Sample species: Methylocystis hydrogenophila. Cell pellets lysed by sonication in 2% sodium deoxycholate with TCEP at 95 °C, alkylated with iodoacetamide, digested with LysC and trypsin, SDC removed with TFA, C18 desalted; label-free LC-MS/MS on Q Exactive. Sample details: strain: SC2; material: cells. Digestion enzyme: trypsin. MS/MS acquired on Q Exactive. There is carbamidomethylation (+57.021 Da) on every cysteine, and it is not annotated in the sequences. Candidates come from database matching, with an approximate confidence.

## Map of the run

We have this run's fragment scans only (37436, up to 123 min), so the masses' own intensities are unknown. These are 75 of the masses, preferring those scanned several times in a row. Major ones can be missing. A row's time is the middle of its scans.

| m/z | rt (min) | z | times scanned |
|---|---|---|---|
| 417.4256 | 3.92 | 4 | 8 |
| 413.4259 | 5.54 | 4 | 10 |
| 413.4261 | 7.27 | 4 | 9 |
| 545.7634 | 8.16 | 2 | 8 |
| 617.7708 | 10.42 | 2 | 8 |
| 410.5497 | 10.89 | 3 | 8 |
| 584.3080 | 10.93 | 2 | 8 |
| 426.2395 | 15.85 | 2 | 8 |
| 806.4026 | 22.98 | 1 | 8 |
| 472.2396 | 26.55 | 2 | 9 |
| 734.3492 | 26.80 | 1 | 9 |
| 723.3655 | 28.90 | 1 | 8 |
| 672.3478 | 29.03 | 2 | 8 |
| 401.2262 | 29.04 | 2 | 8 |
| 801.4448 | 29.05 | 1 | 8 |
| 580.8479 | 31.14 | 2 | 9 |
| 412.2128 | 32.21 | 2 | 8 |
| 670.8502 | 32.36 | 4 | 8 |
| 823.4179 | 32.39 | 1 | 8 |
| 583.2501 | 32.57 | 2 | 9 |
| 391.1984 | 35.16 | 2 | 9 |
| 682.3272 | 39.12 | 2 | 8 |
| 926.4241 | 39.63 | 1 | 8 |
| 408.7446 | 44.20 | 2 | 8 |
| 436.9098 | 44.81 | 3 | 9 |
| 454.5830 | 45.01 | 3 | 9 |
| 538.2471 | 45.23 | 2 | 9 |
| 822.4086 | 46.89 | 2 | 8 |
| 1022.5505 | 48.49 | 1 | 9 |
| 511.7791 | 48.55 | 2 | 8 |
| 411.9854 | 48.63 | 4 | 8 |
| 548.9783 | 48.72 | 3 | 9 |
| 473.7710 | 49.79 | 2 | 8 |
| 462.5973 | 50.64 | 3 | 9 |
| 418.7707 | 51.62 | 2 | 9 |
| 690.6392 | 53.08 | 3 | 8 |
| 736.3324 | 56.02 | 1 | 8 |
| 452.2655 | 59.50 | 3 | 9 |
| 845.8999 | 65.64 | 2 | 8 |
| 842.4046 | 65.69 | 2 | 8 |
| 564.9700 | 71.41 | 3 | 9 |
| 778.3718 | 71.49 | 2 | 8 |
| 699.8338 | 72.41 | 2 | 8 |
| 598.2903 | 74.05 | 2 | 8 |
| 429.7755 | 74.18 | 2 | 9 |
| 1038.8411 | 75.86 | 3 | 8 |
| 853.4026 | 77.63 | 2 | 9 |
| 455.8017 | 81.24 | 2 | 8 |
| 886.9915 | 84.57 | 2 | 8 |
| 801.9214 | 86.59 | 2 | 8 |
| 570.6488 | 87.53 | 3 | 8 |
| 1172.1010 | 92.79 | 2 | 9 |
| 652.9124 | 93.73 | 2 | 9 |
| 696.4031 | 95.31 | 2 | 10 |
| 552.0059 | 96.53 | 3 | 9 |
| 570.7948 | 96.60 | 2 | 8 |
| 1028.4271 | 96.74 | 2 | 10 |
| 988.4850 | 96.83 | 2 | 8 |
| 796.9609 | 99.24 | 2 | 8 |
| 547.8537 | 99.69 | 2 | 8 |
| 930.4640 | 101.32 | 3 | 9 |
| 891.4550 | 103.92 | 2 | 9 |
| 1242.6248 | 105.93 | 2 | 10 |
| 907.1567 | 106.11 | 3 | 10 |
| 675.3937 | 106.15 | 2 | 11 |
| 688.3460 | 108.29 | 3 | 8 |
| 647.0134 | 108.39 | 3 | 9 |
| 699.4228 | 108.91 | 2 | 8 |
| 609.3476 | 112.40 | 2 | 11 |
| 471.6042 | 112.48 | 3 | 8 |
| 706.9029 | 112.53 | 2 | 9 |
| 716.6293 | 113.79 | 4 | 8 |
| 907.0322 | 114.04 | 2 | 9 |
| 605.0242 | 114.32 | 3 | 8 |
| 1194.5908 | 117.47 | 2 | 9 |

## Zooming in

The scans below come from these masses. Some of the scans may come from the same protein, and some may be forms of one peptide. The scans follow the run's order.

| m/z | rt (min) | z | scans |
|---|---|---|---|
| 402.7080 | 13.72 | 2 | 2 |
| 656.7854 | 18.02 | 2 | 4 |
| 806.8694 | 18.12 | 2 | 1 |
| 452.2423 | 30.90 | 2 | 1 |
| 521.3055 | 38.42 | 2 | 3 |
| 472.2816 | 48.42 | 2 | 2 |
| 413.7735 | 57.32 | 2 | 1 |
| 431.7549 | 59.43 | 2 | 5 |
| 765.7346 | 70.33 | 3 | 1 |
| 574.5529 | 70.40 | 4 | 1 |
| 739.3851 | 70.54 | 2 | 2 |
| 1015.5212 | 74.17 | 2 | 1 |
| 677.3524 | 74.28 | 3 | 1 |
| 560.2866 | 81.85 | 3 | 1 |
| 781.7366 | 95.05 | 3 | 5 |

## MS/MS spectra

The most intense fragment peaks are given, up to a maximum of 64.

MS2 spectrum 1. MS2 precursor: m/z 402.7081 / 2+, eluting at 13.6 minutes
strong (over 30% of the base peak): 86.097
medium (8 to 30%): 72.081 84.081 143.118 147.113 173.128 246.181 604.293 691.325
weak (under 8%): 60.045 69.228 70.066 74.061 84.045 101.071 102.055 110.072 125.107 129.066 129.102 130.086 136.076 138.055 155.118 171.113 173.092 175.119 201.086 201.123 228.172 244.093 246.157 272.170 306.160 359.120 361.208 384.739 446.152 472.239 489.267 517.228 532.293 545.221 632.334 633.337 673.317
Rank 1: AGDSVEVK (doubtful, 30%)
Source protein: a variant or close relative of Transcription elongation factor GreA (greA, A0A3G8M3I6, Methylocystis rosea), if the peptide is right
Annotated peaks:
60.05,Imm-S
72.08,Imm-V
84.05,Imm-E-H2O
84.08,Imm-K-NH3
101.07,a2
102.06,Imm-E
129.07,b2
129.10,y1-H2O
130.09,y1-NH3
147.11,y1
228.17,y2-H2O
244.09,b3
246.18,y2

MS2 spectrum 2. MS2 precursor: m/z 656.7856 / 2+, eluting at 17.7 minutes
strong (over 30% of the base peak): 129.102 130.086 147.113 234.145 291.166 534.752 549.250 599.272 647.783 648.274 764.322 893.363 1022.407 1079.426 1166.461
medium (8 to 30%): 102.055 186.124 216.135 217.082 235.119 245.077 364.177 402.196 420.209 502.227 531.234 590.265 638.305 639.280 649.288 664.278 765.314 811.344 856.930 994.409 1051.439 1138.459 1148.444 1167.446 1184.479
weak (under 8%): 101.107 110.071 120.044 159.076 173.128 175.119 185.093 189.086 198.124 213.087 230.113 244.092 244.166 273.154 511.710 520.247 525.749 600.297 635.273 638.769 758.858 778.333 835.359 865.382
Rank 1: DETRFDEEGSK (confident, 99%)
Source protein: Uncharacterized protein (F7D13_10645, A0ABX6EIQ6, Methylocystis rosea)
Annotated peaks:
101.11,Imm-K
102.06,Imm-E
129.10,y1-H2O
130.09,y1-NH3
147.11,y1
216.14,y2-H2O
217.08,a2
234.15,y2
245.08,b2
273.15,y3-H2O
291.17,y3
402.20,y4-H2O
420.21,y4
502.23,b4
511.71,b8²⁺
520.25,int TRFD
525.75,y9-H2O²⁺
534.75,y9²⁺
549.25,y5
590.27,y10-H2O²⁺
599.27,y10²⁺
647.78,prec-H2O²⁺
648.27,prec-NH3²⁺
649.29,b5
664.28,y6
764.32,b6
811.34,y7
893.36,b7
994.41,a8
1022.41,b8
1051.44,a9
1079.43,b9
1138.46,a10
1148.44,b10-H2O
1166.46,b10

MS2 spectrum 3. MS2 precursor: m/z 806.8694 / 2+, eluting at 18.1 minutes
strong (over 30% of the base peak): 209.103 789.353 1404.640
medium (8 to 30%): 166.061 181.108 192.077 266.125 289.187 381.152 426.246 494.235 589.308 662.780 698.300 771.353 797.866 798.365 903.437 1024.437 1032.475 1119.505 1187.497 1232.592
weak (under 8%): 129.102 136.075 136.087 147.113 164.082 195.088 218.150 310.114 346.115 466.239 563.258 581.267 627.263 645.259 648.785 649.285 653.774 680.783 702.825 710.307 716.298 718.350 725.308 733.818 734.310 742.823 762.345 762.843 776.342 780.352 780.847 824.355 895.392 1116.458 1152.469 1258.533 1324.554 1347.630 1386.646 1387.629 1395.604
Rank 1: AHGDLSENAEYHAAK (confident, 99%)
Source protein: Transcription elongation factor GreA (greA, A0A3G8M3I6, Methylocystis rosea)
Annotated peaks:
129.10,y1-H2O
136.08,Imm-Y
147.11,y1
181.11,a2
195.09,int HG
209.10,b2
218.15,y2
266.13,b3
289.19,y3
310.11,int HGD
381.15,b4
426.25,y4
466.24,a5
494.24,b5
563.26,b6-H2O
581.27,b6
589.31,y5
653.77,b12-H2O²⁺
662.78,b12²⁺
698.30,b13²⁺
702.83,y13²⁺
710.31,b7
718.35,y6
725.31,b14-NH3²⁺
733.82,b14²⁺
762.35,y14-H2O²⁺
762.84,y14-NH3²⁺
771.35,y14²⁺
797.87,prec-H2O²⁺
798.37,prec-NH3²⁺
824.36,b8
895.39,b9
903.44,y8
1024.44,b10
1032.48,y9
1119.51,y10
1187.50,b11
1232.59,y11
1324.55,b12
1395.60,b13
1404.64,y13

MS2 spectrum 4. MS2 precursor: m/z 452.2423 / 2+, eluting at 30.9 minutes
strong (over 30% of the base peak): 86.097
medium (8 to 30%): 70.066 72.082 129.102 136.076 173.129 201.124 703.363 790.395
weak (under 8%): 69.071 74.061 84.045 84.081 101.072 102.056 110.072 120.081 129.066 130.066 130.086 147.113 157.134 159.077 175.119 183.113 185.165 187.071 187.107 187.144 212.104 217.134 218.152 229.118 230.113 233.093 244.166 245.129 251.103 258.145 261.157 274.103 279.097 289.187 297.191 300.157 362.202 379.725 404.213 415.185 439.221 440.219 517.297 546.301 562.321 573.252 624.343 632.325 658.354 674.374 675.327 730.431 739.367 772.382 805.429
Rank 1: ISADIDAAK (confident, 99%)
Source protein: Plasmid partitioning protein RepB (repB, A0ABX6ENK9, Methylocystis rosea)
Annotated peaks:
84.08,Imm-K-NH3
86.10,Imm-L/I
129.10,y1-H2O
130.09,y1-NH3
147.11,y1
159.08,int SA
173.13,a2
183.11,b2-H2O
187.07,int AD
201.12,b2
218.15,y2
229.12,int DI
244.17,a3
274.10,int SAD
289.19,y3
300.16,int ADI
404.21,y4
415.19,int ADID
517.30,y5
632.33,y6
703.36,y7
739.37,b8-H2O
772.38,y8-H2O
790.40,y8

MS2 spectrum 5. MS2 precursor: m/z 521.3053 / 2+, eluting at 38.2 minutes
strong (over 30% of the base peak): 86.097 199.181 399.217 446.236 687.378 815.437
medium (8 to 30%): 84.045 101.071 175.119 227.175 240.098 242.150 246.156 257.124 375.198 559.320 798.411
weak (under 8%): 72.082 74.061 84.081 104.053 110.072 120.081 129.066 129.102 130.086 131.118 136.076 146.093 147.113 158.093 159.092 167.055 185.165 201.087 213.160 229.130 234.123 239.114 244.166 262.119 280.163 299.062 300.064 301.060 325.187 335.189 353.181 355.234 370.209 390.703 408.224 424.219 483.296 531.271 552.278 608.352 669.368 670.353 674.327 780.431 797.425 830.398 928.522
Rank 1: IIQQIAEAR (confident, 99%)
Source protein: Transcription elongation factor GreA (greA, A0A3G8M3I6, Methylocystis rosea)
Annotated peaks:
84.05,Imm-E-H2O
86.10,Imm-L/I
101.07,Imm-Q
158.09,y1-NH3
175.12,y1
199.18,a2
201.09,int AE
227.18,b2
229.13,y2-NH3
242.15,int IQ
246.16,y2
257.12,int QQ
280.16,y5²⁺
335.19,y6-H2O²⁺
355.23,b3
370.21,int IQQ
375.20,y3
399.22,y7-H2O²⁺
408.22,y7²⁺
446.24,y4
483.30,b4
559.32,y5
669.37,y6-H2O
670.35,y6-NH3
687.38,y6
797.43,y7-H2O
798.41,y7-NH3
815.44,y7
928.52,y8

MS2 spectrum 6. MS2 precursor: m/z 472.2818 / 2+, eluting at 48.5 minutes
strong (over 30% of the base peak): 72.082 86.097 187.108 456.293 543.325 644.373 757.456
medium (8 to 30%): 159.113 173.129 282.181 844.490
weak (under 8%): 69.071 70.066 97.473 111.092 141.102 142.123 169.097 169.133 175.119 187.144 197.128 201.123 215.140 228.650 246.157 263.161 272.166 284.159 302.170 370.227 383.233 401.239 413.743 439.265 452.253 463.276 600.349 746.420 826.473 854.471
Rank 1: VSITSPIAR (tentative, 60%); alternatively VSLTSPIAR (doubtful, 35%)
Mass alone cannot separate the I and L versions.
Source protein: Transcription elongation factor GreA (greA, A0A3G8M3I6, Methylocystis rosea)
Annotated peaks, taking the likeliest candidate:
70.07,Imm-P
72.08,Imm-V
86.10,Imm-L/I
159.11,a2
169.10,b2-H2O
173.13,int SI-CO
175.12,y1
187.11,b2
187.14,int IT-CO
197.13,int IT-H2O
201.12,int SI
215.14,int IT
228.65,y4²⁺
246.16,y2
263.16,y5-H2O²⁺
272.17,y5²⁺
282.18,b3-H2O
284.16,int SIT-H2O
302.17,int SIT
370.23,y7-H2O²⁺
383.23,b4-H2O
401.24,b4
413.74,y8-H2O²⁺
439.27,y4-NH3
456.29,y4
463.28,prec-H2O²⁺
543.33,y5
644.37,y6
757.46,y7
826.47,y8-H2O
844.49,y8

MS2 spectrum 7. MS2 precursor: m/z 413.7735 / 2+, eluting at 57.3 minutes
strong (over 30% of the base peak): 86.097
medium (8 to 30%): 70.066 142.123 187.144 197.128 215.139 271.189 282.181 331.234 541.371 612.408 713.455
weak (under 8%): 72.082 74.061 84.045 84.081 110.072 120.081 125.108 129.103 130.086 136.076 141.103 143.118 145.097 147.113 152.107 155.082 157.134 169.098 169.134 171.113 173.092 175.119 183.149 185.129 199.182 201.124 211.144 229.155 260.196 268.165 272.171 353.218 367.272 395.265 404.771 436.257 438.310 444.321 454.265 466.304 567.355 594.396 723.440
Rank 1: LTAPIALK (confident, 99%)
Source protein: YdcF family protein (F7D13_14665, A0ABX6EK72, Methylocystis rosea)
Annotated peaks:
70.07,Imm-P
74.06,Imm-T
84.08,Imm-K-NH3
86.10,Imm-L/I
129.10,y1-H2O
130.09,y1-NH3
141.10,int AP-CO
145.10,int TA-CO
147.11,y1
155.08,int TA-H2O
157.13,int IA-CO
169.10,int AP
173.09,int TA
183.15,int PI-CO
185.13,int IA
187.14,a2
197.13,b2-H2O
211.14,int PI
215.14,b2
260.20,y2
268.17,b3-H2O
271.19,y5²⁺
282.18,int API
331.23,y3
353.22,int APIA
395.27,int PIAL
404.77,prec-H2O²⁺
444.32,y4
541.37,y5
567.36,b6
612.41,y6
713.46,y7

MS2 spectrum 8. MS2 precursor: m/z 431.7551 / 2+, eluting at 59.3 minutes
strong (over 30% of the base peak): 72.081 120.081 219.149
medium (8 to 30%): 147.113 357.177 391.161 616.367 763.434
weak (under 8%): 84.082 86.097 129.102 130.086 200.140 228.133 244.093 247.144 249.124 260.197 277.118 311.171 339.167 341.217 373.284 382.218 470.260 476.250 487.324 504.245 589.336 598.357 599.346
Rank 1: VFENLIK (confident, 99%)
Source protein: Uncharacterized protein (F7D13_10645, A0ABX6EIQ6, Methylocystis rosea)
Annotated peaks:
72.08,Imm-V
84.08,Imm-K-NH3
86.10,Imm-L/I
120.08,Imm-F
129.10,y1-H2O
130.09,y1-NH3
147.11,y1
200.14,int NL-CO
219.15,a2
228.13,int NL
244.09,int EN
247.14,b2
249.12,int FE-CO
260.20,y2
277.12,int FE
339.17,int ENL-H2O
341.22,int NLI
357.18,int ENL
373.28,y3
382.22,y6²⁺
391.16,int FEN
470.26,int ENLI
487.32,y4
504.25,int FENL
598.36,y5-H2O
616.37,y5
763.43,y6

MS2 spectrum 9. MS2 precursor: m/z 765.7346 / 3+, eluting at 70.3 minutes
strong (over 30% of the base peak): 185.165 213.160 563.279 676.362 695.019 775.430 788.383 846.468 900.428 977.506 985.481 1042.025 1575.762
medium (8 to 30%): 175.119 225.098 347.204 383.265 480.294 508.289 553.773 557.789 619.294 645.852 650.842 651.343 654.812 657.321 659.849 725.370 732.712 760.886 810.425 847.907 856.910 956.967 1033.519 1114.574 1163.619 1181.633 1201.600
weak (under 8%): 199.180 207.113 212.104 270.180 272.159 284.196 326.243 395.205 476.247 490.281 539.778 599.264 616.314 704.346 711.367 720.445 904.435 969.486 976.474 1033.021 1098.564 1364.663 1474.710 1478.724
Rank 1: VILGLSHPNYSHMAVLSEATR (confident, 99%)
Source protein: DUF3501 family protein (F7D13_15800, A0ABX6ELH6, Methylocystis rosea)
Annotated peaks:
175.12,y1
185.17,a2
212.10,int PN
213.16,b2
225.10,int SH
284.20,int ILG
326.24,b3
347.20,y3
383.27,b4
395.21,int GLSH
476.25,y4
557.79,y10²⁺
563.28,y5
650.84,b12-H2O²⁺
651.34,b12-H2O²⁺+i
657.32,y18³⁺
659.85,b12²⁺
676.36,y6
695.02,y19³⁺
720.45,b7
725.37,b13²⁺
732.71,y20³⁺
760.89,b14²⁺
775.43,y7
788.38,y14²⁺
810.43,b15²⁺
846.47,y8
847.91,y15-H2O²⁺
856.91,y15²⁺
900.43,y16²⁺
956.97,y17²⁺
976.47,y18-H2O²⁺
977.51,y9
985.48,y18²⁺
1033.02,y19-H2O²⁺
1033.52,y19-NH3²⁺
1042.03,y19²⁺
1098.56,y20²⁺
1114.57,y10
1163.62,b11-H2O
1181.63,b11
1201.60,y11
1364.66,y12
1575.76,y14

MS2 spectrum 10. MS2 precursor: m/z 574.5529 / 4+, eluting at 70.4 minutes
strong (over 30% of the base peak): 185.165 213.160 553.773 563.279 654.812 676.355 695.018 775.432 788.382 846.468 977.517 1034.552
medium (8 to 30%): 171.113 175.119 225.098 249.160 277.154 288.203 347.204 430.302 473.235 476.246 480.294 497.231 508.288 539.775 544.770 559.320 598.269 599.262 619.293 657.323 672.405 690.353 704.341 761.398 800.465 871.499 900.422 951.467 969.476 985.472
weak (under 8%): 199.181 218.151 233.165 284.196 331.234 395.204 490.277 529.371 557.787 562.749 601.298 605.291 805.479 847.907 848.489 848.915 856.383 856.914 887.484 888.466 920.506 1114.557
The same neutral mass as scan 9, at another charge and at about the same time. Shared peaks include scan 9's y9, y10²⁺, y14²⁺, y15²⁺, y16²⁺, y18²⁺, y18³⁺ and y19³⁺.
Rank 1: VILGLSHPNYSHMAVLSEATR (confident, 99%)
Source protein: DUF3501 family protein (F7D13_15800, A0ABX6ELH6, Methylocystis rosea)
Annotated peaks:
171.11,int LG
175.12,y1
185.17,a2
213.16,b2
225.10,int SH
284.20,int ILG
347.20,y3
395.20,int GLSH
476.25,y4
557.79,y10²⁺
563.28,y5
601.30,y11²⁺
657.32,y18³⁺
695.02,y19³⁺
775.43,y7
788.38,y14²⁺
846.47,y8
847.91,y15-H2O²⁺
856.91,y15²⁺
900.42,y16²⁺
977.52,y9
985.47,y18²⁺

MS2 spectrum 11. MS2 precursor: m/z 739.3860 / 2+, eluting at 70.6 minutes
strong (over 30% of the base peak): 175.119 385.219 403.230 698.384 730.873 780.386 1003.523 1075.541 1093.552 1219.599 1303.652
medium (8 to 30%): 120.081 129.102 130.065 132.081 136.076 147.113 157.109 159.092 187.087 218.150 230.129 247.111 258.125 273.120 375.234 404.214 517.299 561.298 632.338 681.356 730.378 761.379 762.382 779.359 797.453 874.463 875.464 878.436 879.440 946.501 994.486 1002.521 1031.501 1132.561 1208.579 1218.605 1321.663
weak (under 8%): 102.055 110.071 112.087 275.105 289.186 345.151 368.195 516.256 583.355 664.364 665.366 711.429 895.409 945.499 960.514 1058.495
Rank 1: RLDVVDVYDLDR (confident, 99%)
Source protein: Sox C-terminal domain-containing protein (EHO51_04740, A0A3G8M361, Methylocystis rosea)
Annotated peaks:
112.09,Imm-R-NH3
136.08,Imm-Y
157.11,y1-H2O
175.12,y1
273.12,y2-NH3
368.20,b3-NH3
385.22,b3
403.23,y3
583.36,b5
681.36,b6-NH3
698.38,b6
730.38,prec-H2O²⁺
730.87,prec-NH3²⁺
762.38,y6-H2O
780.39,y6
797.45,b7
895.41,y7
960.51,b8
994.49,y8
1075.54,b9
1093.55,y9
1208.58,y10
1303.65,b11
1321.66,y11

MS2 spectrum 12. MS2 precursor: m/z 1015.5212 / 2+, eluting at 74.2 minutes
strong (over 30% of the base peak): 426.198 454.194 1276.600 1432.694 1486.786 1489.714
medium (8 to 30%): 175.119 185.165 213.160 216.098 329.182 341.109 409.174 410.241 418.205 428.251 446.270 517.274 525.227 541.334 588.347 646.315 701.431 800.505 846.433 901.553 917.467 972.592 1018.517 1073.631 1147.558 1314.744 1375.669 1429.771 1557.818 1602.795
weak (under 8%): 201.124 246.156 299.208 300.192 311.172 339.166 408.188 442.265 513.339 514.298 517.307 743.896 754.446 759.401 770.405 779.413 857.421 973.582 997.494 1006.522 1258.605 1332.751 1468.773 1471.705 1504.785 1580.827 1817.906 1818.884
Rank 1: VLSQLGGVEETASIEVGGER (confident, 99%)
Source protein: DUF3501 family protein (F7D13_15800, A0ABX6ELH6, Methylocystis rosea)
Annotated peaks:
175.12,y1
185.17,a2
201.12,int LS
213.16,b2
216.10,int SQ
300.19,b3
311.17,int LSQ-H2O
329.18,int LSQ
410.24,b4-H2O
418.21,y4
428.25,b4
442.27,int LSQL
513.34,a5
517.27,y5
541.33,b5
646.32,y6
754.45,b8
759.40,y7
846.43,y8
857.42,y17-NH3²⁺
917.47,y9
1006.52,prec-H2O²⁺
1018.52,y10
1147.56,y11
1276.60,y12
1375.67,y13
1432.69,y14
1471.71,y15-H2O
1489.71,y15
1602.80,y16

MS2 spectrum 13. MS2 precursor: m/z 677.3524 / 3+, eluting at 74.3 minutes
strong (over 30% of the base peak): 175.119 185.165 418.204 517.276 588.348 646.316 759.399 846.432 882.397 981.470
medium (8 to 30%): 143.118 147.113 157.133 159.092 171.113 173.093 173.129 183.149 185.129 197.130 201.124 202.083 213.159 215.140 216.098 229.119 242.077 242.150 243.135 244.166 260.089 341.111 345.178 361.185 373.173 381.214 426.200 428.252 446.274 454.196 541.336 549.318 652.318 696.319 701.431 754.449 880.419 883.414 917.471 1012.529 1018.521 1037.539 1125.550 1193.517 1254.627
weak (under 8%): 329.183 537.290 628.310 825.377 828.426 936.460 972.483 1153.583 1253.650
The same neutral mass as scan 12, in a different charge state and at about the same time. Shared peaks include scan 12's y1, y4, y5, y6, y7, y8, y9 and y10.
Rank 1: VLSQLGGVEETASIEVGGER (confident, 99%)
Source protein: DUF3501 family protein (F7D13_15800, A0ABX6ELH6, Methylocystis rosea)
Annotated peaks:
143.12,int LG-CO
171.11,int LG
173.09,int TA
173.13,int LS-CO
175.12,y1
185.17,a2
201.12,int LS
213.16,b2
215.14,int IE-CO
216.10,int SQ
229.12,int VE
242.15,int QL
243.14,int IE
329.18,int LSQ
361.19,y3
418.20,y4
428.25,b4
517.28,y5
541.34,b5
628.31,y6-H2O
646.32,y6
754.45,b8
759.40,y7
828.43,y8-H2O
846.43,y8
917.47,y9
1012.53,b10
1018.52,y10
1253.65,b13-H2O
1254.63,b13-NH3

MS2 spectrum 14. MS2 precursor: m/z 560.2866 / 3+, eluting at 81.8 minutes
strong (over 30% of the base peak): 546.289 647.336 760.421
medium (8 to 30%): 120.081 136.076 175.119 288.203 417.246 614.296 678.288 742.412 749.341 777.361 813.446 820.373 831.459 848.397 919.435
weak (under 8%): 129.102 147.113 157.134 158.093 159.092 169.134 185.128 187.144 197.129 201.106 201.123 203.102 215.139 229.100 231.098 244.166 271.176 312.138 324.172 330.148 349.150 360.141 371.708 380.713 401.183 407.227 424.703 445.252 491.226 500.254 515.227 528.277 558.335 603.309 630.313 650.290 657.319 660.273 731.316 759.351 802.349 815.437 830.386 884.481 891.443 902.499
Rank 1: VPMTAGGYAALTEELR (confident, 99%)
Source protein: Transcription elongation factor GreA (greA, A0A3G8M3I6, Methylocystis rosea)
Annotated peaks:
136.08,Imm-Y
157.13,int AL-CO
158.09,y1-NH3
169.13,a2
175.12,y1
185.13,int AL
187.14,int LT-CO
197.13,b2
201.11,int PM-CO
203.10,int TE-CO
215.14,int LT
229.10,int PM
231.10,int TE
271.18,y2-NH3
288.20,y2
312.14,int PMT-H2O
324.17,y5²⁺
330.15,int PMT
349.15,int AGGY
360.14,int TEE
371.71,y6-H2O²⁺
380.71,y6²⁺
401.18,int PMTA
407.23,y7-H2O²⁺
417.25,y3
500.25,b5
515.23,int PMTAGG
528.28,y4-H2O
546.29,y4
614.30,b7
630.31,y5-NH3
647.34,y5
742.41,y6-H2O
759.35,b8-H2O
760.42,y6
777.36,b8
813.45,y7-H2O
830.39,b9-H2O
831.46,y7
848.40,b9
884.48,y8-H2O
891.44,a10
902.50,y8
919.44,b10

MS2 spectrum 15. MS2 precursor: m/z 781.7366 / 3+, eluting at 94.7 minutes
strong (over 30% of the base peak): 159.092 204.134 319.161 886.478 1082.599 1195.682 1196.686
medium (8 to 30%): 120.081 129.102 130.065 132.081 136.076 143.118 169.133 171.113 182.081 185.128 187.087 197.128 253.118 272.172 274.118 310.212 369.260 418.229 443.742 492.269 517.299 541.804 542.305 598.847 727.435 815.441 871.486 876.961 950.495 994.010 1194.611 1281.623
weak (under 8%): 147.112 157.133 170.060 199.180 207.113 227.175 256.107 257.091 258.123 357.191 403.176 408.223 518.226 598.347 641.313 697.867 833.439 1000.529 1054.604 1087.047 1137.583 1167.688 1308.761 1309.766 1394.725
Rank 1: not identified

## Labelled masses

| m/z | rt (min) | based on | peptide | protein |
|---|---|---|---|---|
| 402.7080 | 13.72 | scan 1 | AGDSVEVK (only a guess) | a variant or close relative of greA, if the peptide is right |
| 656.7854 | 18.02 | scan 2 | DETRFDEEGSK | Uncharacterized protein (A0ABX6EIQ6) |
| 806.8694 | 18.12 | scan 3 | AHGDLSENAEYHAAK | greA |
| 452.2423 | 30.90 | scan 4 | ISADIDAAK | repB |
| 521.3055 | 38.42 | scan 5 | IIQQIAEAR | greA |
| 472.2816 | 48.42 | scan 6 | VSITSPIAR (I or L uncertain) | greA |
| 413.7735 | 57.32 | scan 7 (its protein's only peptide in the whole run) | LTAPIALK | YdcF family protein (A0ABX6EK72) (rests on one peptide) |
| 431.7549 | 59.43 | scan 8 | VFENLIK | Uncharacterized protein (A0ABX6EIQ6) |
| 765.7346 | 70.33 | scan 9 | VILGLSHPNYSHMAVLSEATR | DUF3501 family protein (A0ABX6ELH6) |
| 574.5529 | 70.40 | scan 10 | VILGLSHPNYSHMAVLSEATR | DUF3501 family protein (A0ABX6ELH6) |
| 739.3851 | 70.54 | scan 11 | RLDVVDVYDLDR | Sox C-terminal domain-containing protein (A0A3G8M361) |
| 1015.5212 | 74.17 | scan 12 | VLSQLGGVEETASIEVGGER | DUF3501 family protein (A0ABX6ELH6) |
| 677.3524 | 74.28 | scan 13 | VLSQLGGVEETASIEVGGER | DUF3501 family protein (A0ABX6ELH6) |
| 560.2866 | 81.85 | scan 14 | VPMTAGGYAALTEELR | greA |
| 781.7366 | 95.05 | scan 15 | unknown | - |

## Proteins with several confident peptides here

- Scans 2 and 8: 2 peptides of Uncharacterized protein (F7D13_10645, A0ABX6EIQ6, Methylocystis rosea). These scans cover residues 43-49 and 139-149 of its 158 residues.
- Scans 3, 5, 6 and 14: 4 peptides of Transcription elongation factor GreA (greA, A0A3G8M3I6, Methylocystis rosea). These scans cover residues 5-20, 30-53 and 120-128 of its 158 residues. Scan 1 may belong here too.
- Scans 9, 10, 12 and 13: 2 peptides of DUF3501 family protein (F7D13_15800, A0ABX6ELH6, Methylocystis rosea). These scans cover residues 106-125 and 168-188 of its 196 residues.